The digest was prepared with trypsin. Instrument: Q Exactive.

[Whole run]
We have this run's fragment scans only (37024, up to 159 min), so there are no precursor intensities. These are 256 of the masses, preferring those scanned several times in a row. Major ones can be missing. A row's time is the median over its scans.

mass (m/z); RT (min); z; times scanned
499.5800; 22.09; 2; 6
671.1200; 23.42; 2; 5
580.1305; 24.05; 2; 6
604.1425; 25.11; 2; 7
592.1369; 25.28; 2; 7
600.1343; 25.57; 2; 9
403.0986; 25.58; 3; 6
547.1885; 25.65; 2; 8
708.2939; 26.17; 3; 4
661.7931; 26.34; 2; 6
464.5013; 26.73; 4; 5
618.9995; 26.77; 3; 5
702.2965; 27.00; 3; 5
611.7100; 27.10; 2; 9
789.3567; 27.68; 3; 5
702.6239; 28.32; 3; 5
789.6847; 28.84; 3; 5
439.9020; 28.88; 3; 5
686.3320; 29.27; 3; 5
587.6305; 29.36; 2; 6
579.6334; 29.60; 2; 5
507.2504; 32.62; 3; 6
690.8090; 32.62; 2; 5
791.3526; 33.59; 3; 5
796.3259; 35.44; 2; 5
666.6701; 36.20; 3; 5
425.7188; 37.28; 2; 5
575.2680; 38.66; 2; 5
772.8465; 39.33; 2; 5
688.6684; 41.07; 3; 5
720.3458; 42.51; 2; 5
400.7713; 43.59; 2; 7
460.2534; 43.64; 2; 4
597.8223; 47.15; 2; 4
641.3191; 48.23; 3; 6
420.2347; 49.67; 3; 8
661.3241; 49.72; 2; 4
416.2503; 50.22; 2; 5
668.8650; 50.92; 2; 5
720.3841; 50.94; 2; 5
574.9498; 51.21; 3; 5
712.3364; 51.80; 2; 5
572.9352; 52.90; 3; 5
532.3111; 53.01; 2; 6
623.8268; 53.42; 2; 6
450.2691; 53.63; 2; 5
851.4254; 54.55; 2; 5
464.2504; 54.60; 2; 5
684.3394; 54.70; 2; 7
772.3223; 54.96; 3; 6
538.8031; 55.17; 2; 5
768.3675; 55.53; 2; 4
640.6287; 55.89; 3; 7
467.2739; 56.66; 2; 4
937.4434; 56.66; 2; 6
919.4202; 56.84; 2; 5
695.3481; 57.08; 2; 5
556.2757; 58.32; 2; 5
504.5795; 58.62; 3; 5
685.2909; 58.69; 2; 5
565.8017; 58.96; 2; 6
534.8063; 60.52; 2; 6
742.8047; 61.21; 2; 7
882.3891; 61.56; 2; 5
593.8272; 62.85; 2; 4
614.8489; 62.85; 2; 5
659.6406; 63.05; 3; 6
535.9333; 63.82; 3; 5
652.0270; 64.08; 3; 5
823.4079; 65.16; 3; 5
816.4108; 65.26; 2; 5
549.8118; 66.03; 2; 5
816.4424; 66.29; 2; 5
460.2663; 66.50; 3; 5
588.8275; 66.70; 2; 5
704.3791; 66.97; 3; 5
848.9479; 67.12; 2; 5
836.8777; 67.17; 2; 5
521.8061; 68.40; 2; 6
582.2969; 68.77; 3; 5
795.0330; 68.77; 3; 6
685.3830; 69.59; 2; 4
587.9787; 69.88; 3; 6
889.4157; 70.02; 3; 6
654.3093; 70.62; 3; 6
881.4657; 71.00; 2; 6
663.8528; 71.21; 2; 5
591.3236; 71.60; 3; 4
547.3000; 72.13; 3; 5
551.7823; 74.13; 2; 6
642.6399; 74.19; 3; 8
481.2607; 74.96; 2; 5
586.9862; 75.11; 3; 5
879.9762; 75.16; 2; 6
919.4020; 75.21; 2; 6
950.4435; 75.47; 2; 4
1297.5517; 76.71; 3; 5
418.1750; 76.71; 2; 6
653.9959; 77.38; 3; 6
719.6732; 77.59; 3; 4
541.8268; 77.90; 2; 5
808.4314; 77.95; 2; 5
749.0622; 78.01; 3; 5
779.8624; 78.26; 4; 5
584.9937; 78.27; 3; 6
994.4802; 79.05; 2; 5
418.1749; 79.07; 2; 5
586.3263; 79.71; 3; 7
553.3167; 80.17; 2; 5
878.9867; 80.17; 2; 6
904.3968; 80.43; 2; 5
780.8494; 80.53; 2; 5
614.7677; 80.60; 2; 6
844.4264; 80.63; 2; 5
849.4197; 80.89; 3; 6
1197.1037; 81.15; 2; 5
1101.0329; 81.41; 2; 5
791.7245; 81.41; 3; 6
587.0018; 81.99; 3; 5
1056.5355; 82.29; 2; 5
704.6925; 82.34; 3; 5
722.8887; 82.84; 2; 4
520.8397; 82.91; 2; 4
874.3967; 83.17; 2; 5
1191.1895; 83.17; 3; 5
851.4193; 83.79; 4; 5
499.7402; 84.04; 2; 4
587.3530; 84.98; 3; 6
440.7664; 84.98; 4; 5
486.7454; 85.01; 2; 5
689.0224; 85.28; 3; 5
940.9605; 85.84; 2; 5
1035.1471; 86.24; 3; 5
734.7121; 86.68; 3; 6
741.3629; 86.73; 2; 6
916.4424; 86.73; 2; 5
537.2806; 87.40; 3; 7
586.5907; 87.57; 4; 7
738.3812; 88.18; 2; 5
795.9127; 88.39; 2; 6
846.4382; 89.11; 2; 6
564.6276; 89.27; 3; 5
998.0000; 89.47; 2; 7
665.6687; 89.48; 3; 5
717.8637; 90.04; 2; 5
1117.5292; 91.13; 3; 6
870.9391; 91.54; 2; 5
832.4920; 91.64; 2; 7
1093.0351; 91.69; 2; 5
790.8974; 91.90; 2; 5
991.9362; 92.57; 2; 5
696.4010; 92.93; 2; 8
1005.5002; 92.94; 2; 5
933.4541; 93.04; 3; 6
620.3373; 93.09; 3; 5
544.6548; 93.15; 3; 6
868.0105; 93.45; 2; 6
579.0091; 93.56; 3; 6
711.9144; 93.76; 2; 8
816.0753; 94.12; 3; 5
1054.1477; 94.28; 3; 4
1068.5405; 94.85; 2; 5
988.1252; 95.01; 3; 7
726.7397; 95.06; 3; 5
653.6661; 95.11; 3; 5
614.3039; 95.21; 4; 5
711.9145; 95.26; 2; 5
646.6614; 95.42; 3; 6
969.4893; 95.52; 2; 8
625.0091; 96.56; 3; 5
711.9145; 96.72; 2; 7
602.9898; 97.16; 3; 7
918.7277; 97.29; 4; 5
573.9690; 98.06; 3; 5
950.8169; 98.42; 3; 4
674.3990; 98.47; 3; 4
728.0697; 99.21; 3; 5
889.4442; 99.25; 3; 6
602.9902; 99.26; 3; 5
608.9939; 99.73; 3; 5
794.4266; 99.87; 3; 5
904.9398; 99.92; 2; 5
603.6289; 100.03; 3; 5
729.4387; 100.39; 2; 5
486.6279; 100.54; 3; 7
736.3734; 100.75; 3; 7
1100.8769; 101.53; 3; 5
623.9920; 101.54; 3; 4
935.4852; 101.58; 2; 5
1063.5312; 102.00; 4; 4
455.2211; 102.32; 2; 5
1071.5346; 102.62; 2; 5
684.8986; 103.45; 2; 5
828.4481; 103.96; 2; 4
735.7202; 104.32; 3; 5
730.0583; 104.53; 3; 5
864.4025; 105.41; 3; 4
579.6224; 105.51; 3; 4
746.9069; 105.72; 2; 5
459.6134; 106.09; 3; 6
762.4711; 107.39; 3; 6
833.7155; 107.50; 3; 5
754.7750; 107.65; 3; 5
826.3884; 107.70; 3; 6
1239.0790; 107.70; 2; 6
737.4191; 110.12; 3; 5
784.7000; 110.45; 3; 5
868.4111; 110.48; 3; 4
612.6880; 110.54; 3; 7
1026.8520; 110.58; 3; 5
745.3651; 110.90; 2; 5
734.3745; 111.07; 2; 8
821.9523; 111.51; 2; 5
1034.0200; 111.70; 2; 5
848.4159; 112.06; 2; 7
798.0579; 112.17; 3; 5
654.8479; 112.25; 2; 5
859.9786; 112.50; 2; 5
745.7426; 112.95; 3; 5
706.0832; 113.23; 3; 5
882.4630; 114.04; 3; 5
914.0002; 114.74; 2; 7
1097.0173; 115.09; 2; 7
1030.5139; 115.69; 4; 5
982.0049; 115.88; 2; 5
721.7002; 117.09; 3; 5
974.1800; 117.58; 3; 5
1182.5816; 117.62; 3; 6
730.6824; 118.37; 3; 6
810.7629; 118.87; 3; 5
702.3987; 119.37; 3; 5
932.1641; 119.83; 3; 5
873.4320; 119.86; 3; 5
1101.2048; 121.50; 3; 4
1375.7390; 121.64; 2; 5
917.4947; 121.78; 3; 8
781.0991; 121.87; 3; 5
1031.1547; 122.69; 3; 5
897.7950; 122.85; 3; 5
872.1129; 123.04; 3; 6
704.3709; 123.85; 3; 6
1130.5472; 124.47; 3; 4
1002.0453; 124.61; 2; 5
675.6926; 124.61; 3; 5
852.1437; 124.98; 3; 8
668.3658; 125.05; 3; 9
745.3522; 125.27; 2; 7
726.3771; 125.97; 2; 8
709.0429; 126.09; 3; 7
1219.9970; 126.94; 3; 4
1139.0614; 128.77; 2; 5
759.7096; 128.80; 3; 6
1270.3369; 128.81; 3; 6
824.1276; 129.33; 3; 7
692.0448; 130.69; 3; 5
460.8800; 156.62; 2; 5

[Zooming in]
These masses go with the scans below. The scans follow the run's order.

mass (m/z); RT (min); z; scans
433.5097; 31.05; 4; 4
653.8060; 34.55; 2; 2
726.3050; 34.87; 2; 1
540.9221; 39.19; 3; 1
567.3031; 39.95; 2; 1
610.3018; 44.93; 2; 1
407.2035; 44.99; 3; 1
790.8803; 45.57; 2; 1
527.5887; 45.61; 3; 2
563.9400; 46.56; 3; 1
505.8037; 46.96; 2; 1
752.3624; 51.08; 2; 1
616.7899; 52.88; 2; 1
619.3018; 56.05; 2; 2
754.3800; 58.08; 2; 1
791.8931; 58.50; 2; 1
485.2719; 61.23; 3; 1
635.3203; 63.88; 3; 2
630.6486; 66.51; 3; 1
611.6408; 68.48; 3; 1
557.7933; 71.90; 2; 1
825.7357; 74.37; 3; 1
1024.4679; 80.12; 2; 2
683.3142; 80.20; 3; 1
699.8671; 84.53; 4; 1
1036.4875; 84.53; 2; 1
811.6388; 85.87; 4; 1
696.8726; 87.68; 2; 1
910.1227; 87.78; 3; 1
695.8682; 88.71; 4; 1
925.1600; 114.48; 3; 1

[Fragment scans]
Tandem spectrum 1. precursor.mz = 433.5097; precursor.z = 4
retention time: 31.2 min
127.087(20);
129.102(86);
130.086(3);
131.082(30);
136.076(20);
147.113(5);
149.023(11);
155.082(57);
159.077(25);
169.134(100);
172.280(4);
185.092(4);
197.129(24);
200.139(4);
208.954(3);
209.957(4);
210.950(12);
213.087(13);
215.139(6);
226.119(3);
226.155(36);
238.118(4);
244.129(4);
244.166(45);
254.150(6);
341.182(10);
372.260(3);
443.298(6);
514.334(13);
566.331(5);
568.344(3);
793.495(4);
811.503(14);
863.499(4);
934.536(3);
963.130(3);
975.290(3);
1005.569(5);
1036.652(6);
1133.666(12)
Putative peptide: unassigned

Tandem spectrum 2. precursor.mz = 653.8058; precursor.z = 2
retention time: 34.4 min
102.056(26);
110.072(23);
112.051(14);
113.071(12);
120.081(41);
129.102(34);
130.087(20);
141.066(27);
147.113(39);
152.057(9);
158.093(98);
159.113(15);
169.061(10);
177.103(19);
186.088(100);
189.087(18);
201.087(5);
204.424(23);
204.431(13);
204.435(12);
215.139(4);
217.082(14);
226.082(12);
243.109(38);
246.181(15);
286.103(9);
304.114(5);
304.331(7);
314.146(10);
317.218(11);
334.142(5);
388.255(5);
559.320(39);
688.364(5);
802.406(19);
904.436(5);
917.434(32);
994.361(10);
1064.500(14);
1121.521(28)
Putative peptide: NAGFDNEGGGAAVK
Conf.: 0.99
Assignments:
  147.113 y1 +K
  246.181 y2 +V
  317.218 y3 +A
  388.255 y4 +A
  559.320 y7 +GGG
  688.364 y8 +E
  802.406 y9 +N
  917.434 y10 +D
  1064.500 y11 +F
  1121.521 y12 +G
  186.088 b2 +NA
  243.109 b3 +G
  129.102 y1-H2O
  130.087 y1-NH3
  169.061 b2-NH3
  226.082 b3-NH3
  158.093 a2
  102.056 immonium E
  120.081 immonium F

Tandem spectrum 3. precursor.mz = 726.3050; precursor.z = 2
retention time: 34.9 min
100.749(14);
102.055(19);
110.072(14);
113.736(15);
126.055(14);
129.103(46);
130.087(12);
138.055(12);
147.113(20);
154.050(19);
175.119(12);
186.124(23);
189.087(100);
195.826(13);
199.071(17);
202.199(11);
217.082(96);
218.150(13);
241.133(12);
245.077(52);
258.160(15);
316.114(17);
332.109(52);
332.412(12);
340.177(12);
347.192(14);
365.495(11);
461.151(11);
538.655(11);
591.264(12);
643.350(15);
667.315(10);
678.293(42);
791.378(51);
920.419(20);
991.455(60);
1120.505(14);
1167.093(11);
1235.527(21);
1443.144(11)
Putative peptide: SEDEAELSEDEAK
Conf.: 0.99
Assignments:
  147.113 y1 +K
  218.150 y2 +A
  347.192 y3 +E
  591.264 y5 +ED
  678.293 y6 +S
  791.378 y7 +L
  920.419 y8 +E
  991.455 y9 +A
  1120.505 y10 +E
  1235.527 y11 +D
  217.082 b2 +SE
  332.109 b3 +D
  461.151 b4 +E
  129.103 y1-H2O
  130.087 y1-NH3
  199.071 b2-H2O
  189.087 a2
  245.077 ED internal
  316.114 DEA internal
  102.055 immonium E

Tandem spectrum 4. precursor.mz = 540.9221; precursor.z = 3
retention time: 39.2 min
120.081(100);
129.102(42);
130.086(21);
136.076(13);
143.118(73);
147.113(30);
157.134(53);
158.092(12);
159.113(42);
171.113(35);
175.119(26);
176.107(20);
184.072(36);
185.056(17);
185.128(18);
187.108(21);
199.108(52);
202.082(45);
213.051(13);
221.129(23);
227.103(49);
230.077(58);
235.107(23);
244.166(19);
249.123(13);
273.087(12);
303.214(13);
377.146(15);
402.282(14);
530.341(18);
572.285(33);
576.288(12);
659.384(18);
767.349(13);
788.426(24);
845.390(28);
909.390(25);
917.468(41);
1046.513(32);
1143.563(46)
Putative peptide: NDFTPEEEEQVRK
Conf.: 0.99
Assignments:
  147.113 y1 +K
  303.214 y2 +R
  402.282 y3 +V
  530.341 y4 +Q
  659.384 y5 +E
  788.426 y6 +E
  917.468 y7 +E
  1046.513 y8 +E
  1143.563 y9 +P
  572.285 y9^2
  230.077 b2 +ND
  377.146 b3 +F
  129.102 y1-H2O
  130.086 y1-NH3
  213.051 b2-NH3
  202.082 a2
  171.113 TP-CO internal
  199.108 TP internal
  221.129 FT-CO internal
  227.103 PE internal
  249.123 FT internal
  120.081 immonium F

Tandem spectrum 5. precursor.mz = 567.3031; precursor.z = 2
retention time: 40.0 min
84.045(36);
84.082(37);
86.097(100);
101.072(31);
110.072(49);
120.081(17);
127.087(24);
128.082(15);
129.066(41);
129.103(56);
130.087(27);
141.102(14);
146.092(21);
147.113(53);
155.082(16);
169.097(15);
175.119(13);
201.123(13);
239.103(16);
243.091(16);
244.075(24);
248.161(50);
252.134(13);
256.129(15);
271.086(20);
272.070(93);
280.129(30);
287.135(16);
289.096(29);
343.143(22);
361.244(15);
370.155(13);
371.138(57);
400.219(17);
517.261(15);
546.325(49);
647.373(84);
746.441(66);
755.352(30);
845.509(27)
Putative peptide: QC(+57.02)VVTGGALTK
Conf.: 0.99
Assignments:
  147.113 y1 +K
  248.161 y2 +T
  361.244 y3 +L
  546.325 y6 +GGA
  647.373 y7 +T
  746.441 y8 +V
  845.509 y9 +V
  289.096 b2 +QC(+57.02)
  129.103 y1-H2O
  130.087 y1-NH3
  271.086 b2-H2O
  272.070 b2-NH3
  370.155 b3-H2O
  371.138 b3-NH3
  755.352 b8-H2O
  101.072 a1
  129.066 GA internal
  201.123 VT internal
  287.135 TGGA internal
  84.045 immonium Q-NH3
  84.082 immonium K-NH3
  86.097 immonium L/I

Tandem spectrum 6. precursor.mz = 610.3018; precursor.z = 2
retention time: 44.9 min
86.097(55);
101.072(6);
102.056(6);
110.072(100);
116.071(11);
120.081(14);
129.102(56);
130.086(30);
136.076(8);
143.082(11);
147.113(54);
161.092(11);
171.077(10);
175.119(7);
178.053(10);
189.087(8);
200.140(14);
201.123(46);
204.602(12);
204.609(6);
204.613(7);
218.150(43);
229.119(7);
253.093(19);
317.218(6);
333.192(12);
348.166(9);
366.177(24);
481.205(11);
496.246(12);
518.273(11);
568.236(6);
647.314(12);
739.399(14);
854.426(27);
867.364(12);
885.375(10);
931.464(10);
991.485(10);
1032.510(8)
Putative peptide: DIHDSFSTVAK
Conf.: 0.99
Assignments:
  147.113 y1 +K
  218.150 y2 +A
  317.218 y3 +V
  739.399 y7
  854.426 y8 +D
  991.485 y9 +H
  496.246 y9^2
  229.119 b2 +DI
  366.177 b3 +H
  481.205 b4 +D
  568.236 b5 +S
  129.102 y1-H2O
  130.086 y1-NH3
  200.140 y2-H2O
  348.166 b3-H2O
  885.375 b8-H2O
  201.123 a2
  161.092 ST-CO internal
  171.077 ST-H2O internal
  189.087 ST internal
  253.093 HD internal
  86.097 immonium L/I
  110.072 immonium H
  120.081 immonium F

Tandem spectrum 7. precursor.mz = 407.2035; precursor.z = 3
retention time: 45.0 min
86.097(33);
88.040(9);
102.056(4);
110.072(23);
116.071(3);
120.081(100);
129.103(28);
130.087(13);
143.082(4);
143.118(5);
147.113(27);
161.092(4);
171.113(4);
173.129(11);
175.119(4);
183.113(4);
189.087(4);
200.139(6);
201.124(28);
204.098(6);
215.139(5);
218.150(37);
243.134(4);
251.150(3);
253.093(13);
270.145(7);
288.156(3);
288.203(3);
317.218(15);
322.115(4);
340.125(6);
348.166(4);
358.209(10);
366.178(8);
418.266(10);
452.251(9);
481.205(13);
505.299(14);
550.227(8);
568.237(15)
The same neutral mass as scan 6, at another charge and at about the same time. Shared peaks include that scan's b3, b4, b5, y1, y2 and y3.
Putative peptide: DIHDSFSTVAK
Conf.: 0.99
Assignments:
  147.113 y1 +K
  218.150 y2 +A
  317.218 y3 +V
  418.266 y4 +T
  505.299 y5 +S
  366.178 b3 +DIH
  481.205 b4 +D
  568.237 b5 +S
  129.103 y1-H2O
  130.087 y1-NH3
  200.139 y2-H2O
  348.166 b3-H2O
  550.227 b5-H2O
  88.040 a1
  201.124 a2
  143.118 VA-CO internal
  161.092 ST-CO internal
  171.113 VA internal
  189.087 ST internal
  251.150 IH internal
  253.093 HD internal
  270.145 STV-H2O internal
  288.156 STV internal
  322.115 HDS-H2O internal
  340.125 HDS internal
  86.097 immonium L/I
  110.072 immonium H
  120.081 immonium F

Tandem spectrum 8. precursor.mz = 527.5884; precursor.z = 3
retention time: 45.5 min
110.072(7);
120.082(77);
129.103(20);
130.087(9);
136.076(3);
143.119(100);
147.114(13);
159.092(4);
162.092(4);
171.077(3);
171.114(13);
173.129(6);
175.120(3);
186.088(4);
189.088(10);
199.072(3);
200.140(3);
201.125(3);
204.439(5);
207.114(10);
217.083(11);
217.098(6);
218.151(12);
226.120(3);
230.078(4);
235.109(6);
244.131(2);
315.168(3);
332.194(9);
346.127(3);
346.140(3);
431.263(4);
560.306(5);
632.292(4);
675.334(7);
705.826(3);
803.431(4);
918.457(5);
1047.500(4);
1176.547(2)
Putative peptide: GIFSEEDKDEVNAK
Conf.: 0.99
Assignments:
  147.114 y1 +K
  218.151 y2 +A
  332.194 y3 +N
  431.263 y4 +V
  560.306 y5 +E
  675.334 y6 +D
  803.431 y7 +K
  918.457 y8 +D
  1047.500 y9 +E
  1176.547 y10 +E
  632.292 y11^2 +S
  705.826 y12^2 +F
  171.114 b2 +GI
  129.103 y1-H2O
  130.087 y1-NH3
  200.140 y2-H2O
  201.125 y2-NH3
  315.168 y3-NH3
  143.119 a2
  186.088 NA internal
  189.088 SE-CO internal
  199.072 SE-H2O internal
  207.114 FS-CO internal
  217.083 SE internal
  217.098 FS-H2O internal
  235.109 FS internal
  244.131 DK internal
  346.127 SEE internal
  120.082 immonium F

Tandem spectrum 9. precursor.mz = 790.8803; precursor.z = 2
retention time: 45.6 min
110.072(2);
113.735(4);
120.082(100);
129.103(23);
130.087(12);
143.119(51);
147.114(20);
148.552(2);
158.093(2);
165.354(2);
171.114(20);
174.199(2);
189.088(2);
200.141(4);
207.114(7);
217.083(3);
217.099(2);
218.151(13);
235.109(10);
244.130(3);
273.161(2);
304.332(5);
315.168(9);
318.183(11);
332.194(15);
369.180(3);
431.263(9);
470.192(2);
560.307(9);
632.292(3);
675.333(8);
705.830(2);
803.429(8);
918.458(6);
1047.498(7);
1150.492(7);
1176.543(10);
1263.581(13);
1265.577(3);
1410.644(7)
The same neutral mass as scan 8, at another charge and at about the same time. Recurring here: scan 8's y5, y6, y7, y8, y9, y10, y11^2 and y12^2.
Putative peptide: GIFSEEDKDEVNAK
Conf.: 0.90
Assignments:
  147.114 y1 +K
  218.151 y2 +A
  332.194 y3 +N
  431.263 y4 +V
  560.307 y5 +E
  675.333 y6 +D
  803.429 y7 +K
  918.458 y8 +D
  1047.498 y9 +E
  1176.543 y10 +E
  1263.581 y11 +S
  632.292 y11^2
  1410.644 y12 +F
  705.830 y12^2
  171.114 b2 +GI
  318.183 b3 +F
  1150.492 b10
  129.103 y1-H2O
  130.087 y1-NH3
  200.141 y2-H2O
  315.168 y3-NH3
  143.119 a2
  189.088 SE-CO internal
  207.114 FS-CO internal
  217.083 SE internal
  217.099 FS-H2O internal
  235.109 FS internal
  244.130 DK internal
  120.082 immonium F

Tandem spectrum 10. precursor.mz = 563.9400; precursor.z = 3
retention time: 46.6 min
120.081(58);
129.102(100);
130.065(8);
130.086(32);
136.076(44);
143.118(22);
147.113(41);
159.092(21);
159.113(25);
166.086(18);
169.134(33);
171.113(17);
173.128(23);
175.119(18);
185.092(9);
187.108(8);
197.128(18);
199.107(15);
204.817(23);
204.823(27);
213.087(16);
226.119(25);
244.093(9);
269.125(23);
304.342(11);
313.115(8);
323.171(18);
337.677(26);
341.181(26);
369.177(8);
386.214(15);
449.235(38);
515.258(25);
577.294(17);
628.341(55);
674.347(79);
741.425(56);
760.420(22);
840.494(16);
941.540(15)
Putative peptide: QDSWKEELPQSGSAK
Conf.: 0.90
Assignments:
  147.113 y1 +K
  449.235 y5
  577.294 y6 +Q
  674.347 y7 +P
  337.677 y7^2
  244.093 b2 +QD
  129.102 y1-H2O
  130.086 y1-NH3
  313.115 b3-H2O
  159.092 immonium W

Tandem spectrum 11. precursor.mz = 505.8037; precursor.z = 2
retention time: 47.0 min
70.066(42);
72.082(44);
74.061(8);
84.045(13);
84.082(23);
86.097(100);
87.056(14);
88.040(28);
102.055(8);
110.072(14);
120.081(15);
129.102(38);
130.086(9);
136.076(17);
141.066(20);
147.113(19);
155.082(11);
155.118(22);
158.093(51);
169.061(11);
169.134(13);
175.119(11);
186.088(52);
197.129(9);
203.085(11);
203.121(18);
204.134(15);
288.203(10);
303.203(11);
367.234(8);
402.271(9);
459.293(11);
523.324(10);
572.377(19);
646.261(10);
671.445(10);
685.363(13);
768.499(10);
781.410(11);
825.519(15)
Putative peptide: NAGPVAVVVGK
Conf.: 0.99
Assignments:
  147.113 y1 +K
  204.134 y2 +G
  303.203 y3 +V
  402.271 y4 +V
  572.377 y6 +AV
  671.445 y7 +V
  768.499 y8 +P
  825.519 y9 +G
  186.088 b2 +NA
  129.102 y1-H2O
  130.086 y1-NH3
  169.061 b2-NH3
  87.056 a1
  158.093 a2
  155.082 GP internal
  169.134 PV-CO internal
  197.129 PV internal
  367.234 PVAV internal
  70.066 immonium P
  72.082 immonium V
  84.082 immonium K-NH3

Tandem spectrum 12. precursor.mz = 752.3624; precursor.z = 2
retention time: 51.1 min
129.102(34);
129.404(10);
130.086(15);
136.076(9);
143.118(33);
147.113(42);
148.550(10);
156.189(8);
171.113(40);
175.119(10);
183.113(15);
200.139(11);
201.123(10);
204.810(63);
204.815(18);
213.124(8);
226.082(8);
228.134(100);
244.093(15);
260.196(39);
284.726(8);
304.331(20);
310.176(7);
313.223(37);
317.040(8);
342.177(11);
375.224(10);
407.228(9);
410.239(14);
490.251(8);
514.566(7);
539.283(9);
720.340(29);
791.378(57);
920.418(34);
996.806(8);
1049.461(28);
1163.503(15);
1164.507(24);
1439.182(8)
Putative peptide: IGGLNEEATEDDIK
Conf.: 0.99
Assignments:
  147.113 y1 +K
  260.196 y2 +I
  375.224 y3 +D
  490.251 y4 +D
  720.340 y6 +TE
  791.378 y7 +A
  920.418 y8 +E
  1049.461 y9 +E
  1163.503 y10 +N
  171.113 b2 +IG
  228.134 b3 +G
  129.102 y1-H2O
  130.086 y1-NH3
  143.118 a2
  200.139 a3
  226.082 NE-H2O internal
  244.093 NE internal
  342.177 GGLN internal

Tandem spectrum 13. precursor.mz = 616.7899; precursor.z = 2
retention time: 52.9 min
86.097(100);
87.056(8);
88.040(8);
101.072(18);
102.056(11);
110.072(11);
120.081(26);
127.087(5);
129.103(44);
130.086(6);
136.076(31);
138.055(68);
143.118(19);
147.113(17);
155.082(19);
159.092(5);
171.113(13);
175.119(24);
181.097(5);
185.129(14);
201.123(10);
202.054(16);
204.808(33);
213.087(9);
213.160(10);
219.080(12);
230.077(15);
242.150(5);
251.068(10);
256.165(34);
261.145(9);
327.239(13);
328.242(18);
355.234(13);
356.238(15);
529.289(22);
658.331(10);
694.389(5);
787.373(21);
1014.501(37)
Putative peptide: AM(+15.99)GGIEEPAWR
Conf.: 0.90
Assignments:
  175.119 y1 +R
  529.289 y4 +PAW
  658.331 y5 +E
  787.373 y6 +E
  1014.501 y9 +GGI
  219.080 b2 +AM(+15.99)
  155.082 b2-CH4SO
  86.097 immonium L/I
  102.056 immonium E
  159.092 immonium W

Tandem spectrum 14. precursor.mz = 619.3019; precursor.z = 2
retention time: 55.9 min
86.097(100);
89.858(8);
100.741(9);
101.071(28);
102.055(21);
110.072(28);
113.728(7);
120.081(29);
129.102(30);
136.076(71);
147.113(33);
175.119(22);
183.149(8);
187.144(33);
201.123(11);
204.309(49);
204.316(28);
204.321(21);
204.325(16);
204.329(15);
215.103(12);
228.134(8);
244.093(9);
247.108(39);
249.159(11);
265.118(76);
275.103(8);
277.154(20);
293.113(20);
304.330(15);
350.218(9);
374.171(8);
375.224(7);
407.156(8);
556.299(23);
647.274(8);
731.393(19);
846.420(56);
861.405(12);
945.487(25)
Putative peptide: EYVDIENEVK
Conf.: 0.99
Assignments:
  147.113 y1 +K
  375.224 y3 +EV
  731.393 y6 +IEN
  846.420 y7 +D
  945.487 y8 +V
  293.113 b2 +EY
  129.102 y1-H2O
  275.103 b2-H2O
  374.171 b3-H2O
  102.055 a1
  265.118 a2
  215.103 VD internal
  244.093 EN internal
  86.097 immonium L/I
  136.076 immonium Y

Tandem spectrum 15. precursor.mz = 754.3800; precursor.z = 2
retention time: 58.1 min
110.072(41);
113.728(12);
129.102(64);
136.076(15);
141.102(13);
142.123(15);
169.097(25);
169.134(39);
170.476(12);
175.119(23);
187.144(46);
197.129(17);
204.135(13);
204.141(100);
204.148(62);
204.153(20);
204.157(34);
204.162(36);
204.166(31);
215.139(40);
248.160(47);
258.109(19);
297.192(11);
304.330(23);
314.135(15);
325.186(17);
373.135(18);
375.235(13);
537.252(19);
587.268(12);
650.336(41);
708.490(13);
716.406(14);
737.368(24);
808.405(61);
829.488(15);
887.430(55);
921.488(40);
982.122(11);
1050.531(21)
Putative peptide: LTDQELASLSSDTK
Conf.: 0.99
Assignments:
  248.160 y2 +TK
  537.252 y5 +SSD
  650.336 y6 +L
  737.368 y7 +S
  808.405 y8 +A
  921.488 y9 +L
  1050.531 y10 +E
  215.139 b2 +LT
  587.268 b5 +DQE
  129.102 y1-H2O
  197.129 b2-H2O
  187.144 a2
  373.135 DQE internal

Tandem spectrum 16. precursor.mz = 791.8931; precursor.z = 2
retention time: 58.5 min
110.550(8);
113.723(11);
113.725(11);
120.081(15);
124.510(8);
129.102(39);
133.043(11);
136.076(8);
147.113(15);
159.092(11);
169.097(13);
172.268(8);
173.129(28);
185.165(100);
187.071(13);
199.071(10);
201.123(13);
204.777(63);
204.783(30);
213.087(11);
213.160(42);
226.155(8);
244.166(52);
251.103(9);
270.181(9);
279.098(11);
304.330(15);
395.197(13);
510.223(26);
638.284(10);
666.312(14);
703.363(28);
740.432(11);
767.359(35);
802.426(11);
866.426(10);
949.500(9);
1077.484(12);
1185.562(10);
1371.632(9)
Putative peptide: LVGENGFVTGVDM(+15.99)TK
Conf.: 0.99
Assignments:
  147.113 y1 +K
  395.197 y3 +M(+15.99)T
  510.223 y4 +D
  666.312 y6 +GV
  767.359 y7 +T
  866.426 y8 +V
  213.160 b2 +LV
  270.181 b3 +G
  129.102 y1-H2O
  703.363 y7-CH4SO
  802.426 y8-CH4SO
  949.500 y9-CH4SO
  185.165 a2
  120.081 immonium F

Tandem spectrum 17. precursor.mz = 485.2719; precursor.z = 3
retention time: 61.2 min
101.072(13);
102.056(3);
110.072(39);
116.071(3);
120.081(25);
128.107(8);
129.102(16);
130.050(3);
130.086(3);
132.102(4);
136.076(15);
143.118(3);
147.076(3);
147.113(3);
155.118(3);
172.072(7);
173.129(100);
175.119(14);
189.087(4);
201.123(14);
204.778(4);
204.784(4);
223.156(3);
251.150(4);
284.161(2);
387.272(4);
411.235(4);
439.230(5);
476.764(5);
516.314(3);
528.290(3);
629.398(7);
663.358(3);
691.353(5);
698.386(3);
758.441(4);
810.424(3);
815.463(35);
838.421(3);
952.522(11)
Putative peptide: TVTSLHGELEVLR
Conf.: 0.99
Assignments:
  175.119 y1 +R
  387.272 y3 +VL
  516.314 y4 +E
  629.398 y5 +L
  758.441 y6 +E
  815.463 y7 +G
  952.522 y8 +H
  476.764 y8^2
  201.123 b2 +TV
  284.161 b3-H2O
  173.129 a2
  189.087 TS internal
  223.156 LH-CO internal
  251.150 LH internal
  439.230 TSLH internal
  102.056 immonium E
  110.072 immonium H

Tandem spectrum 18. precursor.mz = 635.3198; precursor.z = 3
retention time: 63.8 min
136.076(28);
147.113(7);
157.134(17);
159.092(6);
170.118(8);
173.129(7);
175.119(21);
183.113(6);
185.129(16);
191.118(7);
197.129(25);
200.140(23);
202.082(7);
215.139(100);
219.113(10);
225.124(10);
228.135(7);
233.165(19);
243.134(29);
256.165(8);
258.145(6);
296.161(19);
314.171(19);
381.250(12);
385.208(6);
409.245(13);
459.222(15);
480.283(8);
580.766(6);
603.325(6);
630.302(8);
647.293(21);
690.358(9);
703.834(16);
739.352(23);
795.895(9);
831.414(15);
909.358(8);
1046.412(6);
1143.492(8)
Putative peptide: unidentified

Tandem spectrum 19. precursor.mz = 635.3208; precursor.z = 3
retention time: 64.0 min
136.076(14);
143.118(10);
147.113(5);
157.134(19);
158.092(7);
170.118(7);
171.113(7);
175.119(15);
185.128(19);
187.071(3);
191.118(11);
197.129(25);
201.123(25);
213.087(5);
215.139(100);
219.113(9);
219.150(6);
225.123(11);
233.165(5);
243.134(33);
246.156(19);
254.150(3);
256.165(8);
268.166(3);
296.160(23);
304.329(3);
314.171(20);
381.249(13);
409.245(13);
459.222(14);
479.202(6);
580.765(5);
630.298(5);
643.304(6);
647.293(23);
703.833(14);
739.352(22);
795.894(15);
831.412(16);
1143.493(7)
Putative peptide: none found

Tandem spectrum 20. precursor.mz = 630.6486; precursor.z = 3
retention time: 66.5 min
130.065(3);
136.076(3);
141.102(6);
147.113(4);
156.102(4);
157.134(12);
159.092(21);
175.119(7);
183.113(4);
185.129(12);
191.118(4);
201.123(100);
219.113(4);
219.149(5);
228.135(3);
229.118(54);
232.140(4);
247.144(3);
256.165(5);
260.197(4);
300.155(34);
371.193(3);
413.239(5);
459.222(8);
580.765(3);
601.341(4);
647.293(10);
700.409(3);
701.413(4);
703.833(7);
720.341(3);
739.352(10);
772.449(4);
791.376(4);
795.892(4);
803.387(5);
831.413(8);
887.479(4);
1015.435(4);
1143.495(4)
Putative peptide: DIALAFVQDNRPASC(+57.02)GR
Conf.: 0.99
Assignments:
  175.119 y1 +R
  232.140 y2 +G
  647.293 y6
  803.387 y7 +R
  459.222 y8^2 +N
  580.765 y10^2 +QD
  703.833 y12^2 +FV
  739.352 y13^2 +A
  795.892 y14^2 +L
  831.413 y15^2 +A
  229.118 b2 +DI
  300.155 b3 +A
  413.239 b4 +L
  1015.435 y9-NH3
  1143.495 y10-NH3
  201.123 a2
  157.134 IA-CO internal
  185.129 IA internal
  191.118 AF-CO internal
  219.113 AF internal
  219.149 FV-CO internal
  228.135 VQ internal
  247.144 FV internal
  256.165 ALA internal

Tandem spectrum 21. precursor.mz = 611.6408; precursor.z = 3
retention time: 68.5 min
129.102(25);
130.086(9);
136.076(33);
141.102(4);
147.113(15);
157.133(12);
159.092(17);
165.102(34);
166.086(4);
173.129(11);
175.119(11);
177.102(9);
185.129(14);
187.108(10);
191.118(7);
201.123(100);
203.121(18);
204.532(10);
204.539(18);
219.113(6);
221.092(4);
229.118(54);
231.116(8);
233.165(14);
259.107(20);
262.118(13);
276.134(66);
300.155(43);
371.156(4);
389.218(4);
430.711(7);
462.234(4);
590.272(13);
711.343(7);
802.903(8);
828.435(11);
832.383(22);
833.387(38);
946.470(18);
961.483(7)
Against scan 20, the neutral mass is about 57.02 Da lighter. Recurring here: that scan's b2, b3 and y1. Moved by the same mass, divided by the ion's charge: scan 20's y6 to 590.272, y8^2 to 430.711, y15^2 to 802.903.
Putative peptide: DIALAFVQDNRPASCGR
Conf.: 0.80
Assignments:
  175.119 y1 +R
  590.272 y6
  430.711 y8^2 +NR
  802.903 y15^2
  229.118 b2 +DI
  300.155 b3 +A
  201.123 a2

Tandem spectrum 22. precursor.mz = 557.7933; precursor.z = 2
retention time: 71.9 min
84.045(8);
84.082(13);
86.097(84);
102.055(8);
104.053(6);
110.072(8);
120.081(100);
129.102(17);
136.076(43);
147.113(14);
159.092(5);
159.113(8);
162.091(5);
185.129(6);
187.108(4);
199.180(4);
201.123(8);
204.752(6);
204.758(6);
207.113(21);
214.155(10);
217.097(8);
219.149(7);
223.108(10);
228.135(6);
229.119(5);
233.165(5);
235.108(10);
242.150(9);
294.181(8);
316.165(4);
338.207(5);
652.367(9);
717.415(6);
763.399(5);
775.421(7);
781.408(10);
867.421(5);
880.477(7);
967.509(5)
Putative peptide: FSVEGTSLFK
Conf.: 0.99
Assignments:
  147.113 y1 +K
  294.181 y2 +F
  652.367 y6
  781.408 y7 +E
  880.477 y8 +V
  967.509 y9 +S
  235.108 b2 +FS
  129.102 y1-H2O
  763.399 y7-H2O
  217.097 b2-H2O
  316.165 b3-H2O
  207.113 a2
  159.113 SV-CO internal
  187.108 SV internal
  201.123 SL internal
  229.119 VE internal
  84.045 immonium E-H2O
  84.082 immonium K-NH3
  86.097 immonium L/I
  102.055 immonium E
  120.081 immonium F

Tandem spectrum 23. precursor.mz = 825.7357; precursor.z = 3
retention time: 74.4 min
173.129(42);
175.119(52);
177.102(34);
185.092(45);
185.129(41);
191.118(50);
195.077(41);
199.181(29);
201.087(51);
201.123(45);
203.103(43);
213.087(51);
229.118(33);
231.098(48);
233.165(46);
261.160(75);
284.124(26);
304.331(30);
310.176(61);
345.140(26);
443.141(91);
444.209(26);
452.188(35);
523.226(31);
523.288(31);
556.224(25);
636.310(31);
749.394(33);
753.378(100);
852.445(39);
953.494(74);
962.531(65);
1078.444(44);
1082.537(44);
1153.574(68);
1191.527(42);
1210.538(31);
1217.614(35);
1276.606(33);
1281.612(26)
Putative peptide: ETDDLAGQHELIAETVTENVYK
Conf.: 0.90
Assignments:
  310.176 y2 +YK
  523.288 y4 +NV
  753.378 y6 +TE
  852.445 y7 +V
  953.494 y8 +T
  1082.537 y9 +E
  1153.574 y10 +A
  231.098 b2 +ET
  213.087 b2-H2O
  443.141 b4-H2O
  556.224 b5-H2O
  1078.444 b10-H2O
  1191.527 b11-H2O
  203.103 a2
  173.129 TV-CO internal
  185.129 LA internal
  201.087 AE internal
  201.123 TV internal
  229.118 DL internal
  345.140 TEN internal
  444.209 VTEN internal
  452.188 GQHE internal

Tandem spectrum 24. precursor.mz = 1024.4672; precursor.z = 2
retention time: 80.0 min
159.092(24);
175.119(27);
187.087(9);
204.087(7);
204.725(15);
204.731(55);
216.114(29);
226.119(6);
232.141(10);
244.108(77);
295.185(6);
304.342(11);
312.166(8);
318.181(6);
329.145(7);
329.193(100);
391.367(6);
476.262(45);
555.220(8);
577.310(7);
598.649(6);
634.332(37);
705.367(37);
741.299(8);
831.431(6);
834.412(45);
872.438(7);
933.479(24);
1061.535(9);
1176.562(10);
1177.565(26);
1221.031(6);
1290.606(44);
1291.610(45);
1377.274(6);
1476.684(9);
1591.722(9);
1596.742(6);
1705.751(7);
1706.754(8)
Putative peptide: GWVDNWNDQVEAGTFPGR
Conf.: 0.99
Assignments:
  175.119 y1 +R
  232.141 y2 +G
  329.193 y3 +P
  476.262 y4 +F
  577.310 y5 +T
  634.332 y6 +G
  705.367 y7 +A
  834.412 y8 +E
  933.479 y9 +V
  1061.535 y10 +Q
  1176.562 y11 +D
  1290.606 y12 +N
  1476.684 y13 +W
  1705.751 y15 +DN
  244.108 b2 +GW
  312.166 y3-NH3
  555.220 b5-NH3
  741.299 b6-NH3
  216.114 a2
  329.145 VDN internal
  159.092 immonium W
  1291.610 y12 M+1
  1706.754 y15 M+1

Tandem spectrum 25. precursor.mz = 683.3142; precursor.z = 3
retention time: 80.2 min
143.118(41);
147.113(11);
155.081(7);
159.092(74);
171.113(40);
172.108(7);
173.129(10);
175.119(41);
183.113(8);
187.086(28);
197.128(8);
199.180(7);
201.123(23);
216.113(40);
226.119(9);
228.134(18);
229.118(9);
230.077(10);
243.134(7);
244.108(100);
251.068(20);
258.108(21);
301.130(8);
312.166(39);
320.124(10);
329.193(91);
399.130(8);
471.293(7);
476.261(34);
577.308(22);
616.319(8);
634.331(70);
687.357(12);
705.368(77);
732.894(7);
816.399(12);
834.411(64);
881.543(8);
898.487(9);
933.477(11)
The same neutral mass as scan 24, at another charge and at about the same time. Shared peaks include that scan's y1, y3, y4, y5, y6, y7, y8 and y9.
Putative peptide: GWVDNWNDQVEAGTFPGR
Conf.: 0.99
Assignments:
  175.119 y1 +R
  329.193 y3 +PG
  476.261 y4 +F
  577.308 y5 +T
  634.331 y6 +G
  705.368 y7 +A
  834.411 y8 +E
  933.477 y9 +V
  244.108 b2 +GW
  312.166 y3-NH3
  616.319 y6-H2O
  687.357 y7-H2O
  816.399 y8-H2O
  216.113 a2
  155.081 PG internal
  201.123 VE-CO internal
  228.134 QV internal
  229.118 VE internal
  230.077 DN internal
  258.108 EAG internal
  301.130 NW internal
  159.092 immonium W

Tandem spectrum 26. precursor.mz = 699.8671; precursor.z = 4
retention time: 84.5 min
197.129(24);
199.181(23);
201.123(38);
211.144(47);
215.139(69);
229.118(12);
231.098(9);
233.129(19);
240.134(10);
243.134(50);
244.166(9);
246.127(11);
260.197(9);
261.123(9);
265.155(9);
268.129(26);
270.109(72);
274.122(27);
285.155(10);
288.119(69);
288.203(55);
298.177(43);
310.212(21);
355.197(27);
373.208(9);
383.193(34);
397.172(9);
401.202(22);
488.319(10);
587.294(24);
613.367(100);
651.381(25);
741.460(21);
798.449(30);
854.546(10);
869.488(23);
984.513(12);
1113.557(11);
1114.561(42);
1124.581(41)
Putative peptide: GETLLSPLVM(+15.99)C(+57.02)GPHGTEFLKPVELR
Conf.: 0.90
Assignments:
  288.203 y2 +LR
  613.367 y5 +PVE
  741.460 y6 +K
  854.546 y7 +L
  288.119 b3 +GET
  401.202 b4 +L
  270.109 b3-H2O
  383.193 b4-H2O
  373.208 a4
  298.177 LSP internal
  310.212 PLV internal

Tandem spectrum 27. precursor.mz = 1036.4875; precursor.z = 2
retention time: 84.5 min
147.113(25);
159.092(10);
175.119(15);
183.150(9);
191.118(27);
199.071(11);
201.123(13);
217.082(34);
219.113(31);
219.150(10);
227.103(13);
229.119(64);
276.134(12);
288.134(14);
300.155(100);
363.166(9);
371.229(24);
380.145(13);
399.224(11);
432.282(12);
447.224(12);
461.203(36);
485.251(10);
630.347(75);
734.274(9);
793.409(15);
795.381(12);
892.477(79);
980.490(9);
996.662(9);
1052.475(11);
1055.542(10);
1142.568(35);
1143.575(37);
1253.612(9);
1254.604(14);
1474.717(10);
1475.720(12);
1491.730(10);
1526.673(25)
Putative peptide: FASEYGFQSYPSFETLAK
Conf.: 0.90
Assignments:
  147.113 y1 +K
  432.282 y4 +TLA
  892.477 y8
  1055.542 y9 +Y
  1142.568 y10 +S
  1474.717 y13 +GFQ
  219.113 b2 +FA
  201.123 y2-NH3
  1253.612 y11-NH3
  288.134 b3-H2O
  191.118 a2
  363.166 FQS internal
  380.145 SEY internal
  461.203 PSFE internal
  1143.575 y10 M+1
  1475.720 y13 M+1

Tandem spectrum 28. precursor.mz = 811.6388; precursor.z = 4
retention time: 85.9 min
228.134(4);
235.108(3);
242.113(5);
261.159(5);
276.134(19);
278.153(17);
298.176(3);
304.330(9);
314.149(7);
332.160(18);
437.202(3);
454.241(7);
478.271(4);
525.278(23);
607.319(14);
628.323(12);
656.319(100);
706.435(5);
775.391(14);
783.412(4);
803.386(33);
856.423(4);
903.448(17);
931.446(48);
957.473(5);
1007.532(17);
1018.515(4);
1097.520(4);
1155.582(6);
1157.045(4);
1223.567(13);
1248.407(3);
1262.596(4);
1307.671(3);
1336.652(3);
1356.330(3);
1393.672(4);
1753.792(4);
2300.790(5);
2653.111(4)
Putative peptide: RAPEAMFQPSFLGMESAGIHETTYNSIMK
Conf.: 0.90
Assignments:
  278.153 y2 +MK
  478.271 y4 +SI
  856.423 y7 +TYN
  957.473 y8 +T
  1223.567 y10 +HE
  1336.652 y11 +I
  1393.672 y12 +G
  1157.045 y21^2
  454.241 b4
  525.278 b5 +A
  656.319 b6 +M
  803.386 b7 +F
  931.446 b8 +Q
  1262.596 b11 +PSF
  1097.520 b10-H2O
  628.323 a6
  775.391 a7
  903.448 a8
  235.108 SF internal
  261.159 FL internal
  276.134 FQ internal
  314.149 PSF-H2O internal
  332.160 PSF internal

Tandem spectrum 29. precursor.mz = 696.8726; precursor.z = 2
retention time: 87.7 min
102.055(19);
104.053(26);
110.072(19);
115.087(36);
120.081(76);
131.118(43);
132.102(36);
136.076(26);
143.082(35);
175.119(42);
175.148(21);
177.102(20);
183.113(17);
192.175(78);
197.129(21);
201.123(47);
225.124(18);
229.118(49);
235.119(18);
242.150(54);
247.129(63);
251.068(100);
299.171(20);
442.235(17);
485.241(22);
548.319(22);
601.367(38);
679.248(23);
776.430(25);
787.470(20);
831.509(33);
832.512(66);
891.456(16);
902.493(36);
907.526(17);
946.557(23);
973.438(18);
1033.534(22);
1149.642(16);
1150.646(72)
Putative peptide: unidentified

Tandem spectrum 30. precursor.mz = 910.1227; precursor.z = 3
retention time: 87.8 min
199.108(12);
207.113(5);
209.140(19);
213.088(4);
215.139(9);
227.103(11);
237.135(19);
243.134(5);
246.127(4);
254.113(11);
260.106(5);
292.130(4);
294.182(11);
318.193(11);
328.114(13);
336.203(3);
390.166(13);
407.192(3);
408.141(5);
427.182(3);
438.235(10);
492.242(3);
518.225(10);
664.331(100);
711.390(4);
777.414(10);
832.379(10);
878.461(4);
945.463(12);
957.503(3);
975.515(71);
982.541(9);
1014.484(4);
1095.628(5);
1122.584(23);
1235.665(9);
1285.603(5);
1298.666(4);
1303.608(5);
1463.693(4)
Putative peptide: SAGTTGSGNVISTTC(+57.02)VLFPTIPEYQK
Conf.: 0.90
Assignments:
  438.235 y3 +YQK
  664.331 y5 +PE
  777.414 y6 +I
  878.461 y7 +T
  975.515 y8 +P
  1122.584 y9 +F
  1235.665 y10 +L
  832.379 b10
  945.463 b11 +I
  957.503 y8-H2O
  1014.484 b12-H2O
  199.108 PT internal
  215.139 TI internal
  227.103 PE internal
  260.106 C(+57.02)V internal
  292.130 YQ internal
  390.166 PEY internal
  518.225 PEYQ internal

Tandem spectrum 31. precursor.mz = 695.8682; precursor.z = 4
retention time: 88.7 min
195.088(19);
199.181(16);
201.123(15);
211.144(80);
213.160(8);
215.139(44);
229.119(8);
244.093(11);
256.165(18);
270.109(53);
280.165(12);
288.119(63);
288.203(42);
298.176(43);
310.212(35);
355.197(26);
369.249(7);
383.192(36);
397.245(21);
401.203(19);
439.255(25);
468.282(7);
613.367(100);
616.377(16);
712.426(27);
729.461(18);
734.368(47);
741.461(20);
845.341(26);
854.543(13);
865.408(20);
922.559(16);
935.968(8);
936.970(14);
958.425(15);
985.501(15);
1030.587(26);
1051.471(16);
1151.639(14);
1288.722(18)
Compared with scan 26, this peptide measures about 16.00 Da lighter. The peaks in common include scan 26's b3, b4, y2, y5, y6 and y7.
Putative peptide: GETLLSPLVMC(+57.02)GPHGTEFLKPVELR
Conf.: 0.90
Assignments:
  288.203 y2 +LR
  613.367 y5 +PVE
  741.461 y6 +K
  854.543 y7 +L
  1288.722 y11
  935.968 y16^2
  985.501 y17^2 +V
  288.119 b3 +GET
  401.203 b4 +L
  270.109 b3-H2O
  383.192 b4-H2O
  280.165 LSP-H2O internal
  298.176 LSP internal
  310.212 PLV internal
  397.245 SPLV internal
  439.255 PVEL internal
Further peaks fit a co-eluting peptide: GHYTEGAELVDSVLDVVRK (3+), giving b2 195.088, y5 616.377, y6 729.461, b8 845.341, b9 958.425, y9 1030.587

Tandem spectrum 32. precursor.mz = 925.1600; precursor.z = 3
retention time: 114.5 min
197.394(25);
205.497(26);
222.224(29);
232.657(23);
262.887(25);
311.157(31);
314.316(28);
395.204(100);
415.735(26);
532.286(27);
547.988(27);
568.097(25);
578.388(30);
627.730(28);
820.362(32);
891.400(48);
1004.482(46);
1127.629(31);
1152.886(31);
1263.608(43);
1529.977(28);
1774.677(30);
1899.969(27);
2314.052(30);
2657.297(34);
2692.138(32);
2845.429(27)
Putative peptide: TVVAAAVTLGIPTPAFSTALAFYDGYR via the M+1 peak
Conf.: 0.60
Assignments:
  395.204 y3 +GYR
  820.362 y6 +FYD
  891.400 y7 +A
  1004.482 y8 +L
  1263.608 y11 +STA

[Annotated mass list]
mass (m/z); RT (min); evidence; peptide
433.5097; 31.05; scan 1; unknown
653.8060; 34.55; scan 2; NAGFDNEGGGAAVK
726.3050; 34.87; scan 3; SEDEAELSEDEAK
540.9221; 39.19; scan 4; NDFTPEEEEQVRK
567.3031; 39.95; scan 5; QC(+57.02)VVTGGALTK
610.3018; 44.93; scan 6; DIHDSFSTVAK
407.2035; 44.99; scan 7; DIHDSFSTVAK
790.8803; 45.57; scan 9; GIFSEEDKDEVNAK
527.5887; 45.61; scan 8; GIFSEEDKDEVNAK
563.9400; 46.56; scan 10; QDSWKEELPQSGSAK
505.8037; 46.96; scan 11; NAGPVAVVVGK
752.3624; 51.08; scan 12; IGGLNEEATEDDIK
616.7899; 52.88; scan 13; AM(+15.99)GGIEEPAWR
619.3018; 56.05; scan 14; EYVDIENEVK
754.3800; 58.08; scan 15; LTDQELASLSSDTK
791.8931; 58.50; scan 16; LVGENGFVTGVDM(+15.99)TK
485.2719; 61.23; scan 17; TVTSLHGELEVLR
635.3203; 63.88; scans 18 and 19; unknown
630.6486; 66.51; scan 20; DIALAFVQDNRPASC(+57.02)GR
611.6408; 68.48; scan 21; DIALAFVQDNRPASCGR (uncertain)
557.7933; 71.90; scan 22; FSVEGTSLFK
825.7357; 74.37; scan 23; ETDDLAGQHELIAETVTENVYK
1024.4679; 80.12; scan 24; GWVDNWNDQVEAGTFPGR
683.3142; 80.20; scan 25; GWVDNWNDQVEAGTFPGR
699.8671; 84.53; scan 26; GETLLSPLVM(+15.99)C(+57.02)GPHGTEFLKPVELR
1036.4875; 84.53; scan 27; FASEYGFQSYPSFETLAK
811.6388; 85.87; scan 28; RAPEAMFQPSFLGMESAGIHETTYNSIMK
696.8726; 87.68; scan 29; unknown
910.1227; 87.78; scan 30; SAGTTGSGNVISTTC(+57.02)VLFPTIPEYQK
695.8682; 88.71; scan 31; GETLLSPLVMC(+57.02)GPHGTEFLKPVELR
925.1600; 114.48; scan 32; TVVAAAVTLGIPTPAFSTALAFYDGYR via the M+1 peak (uncertain)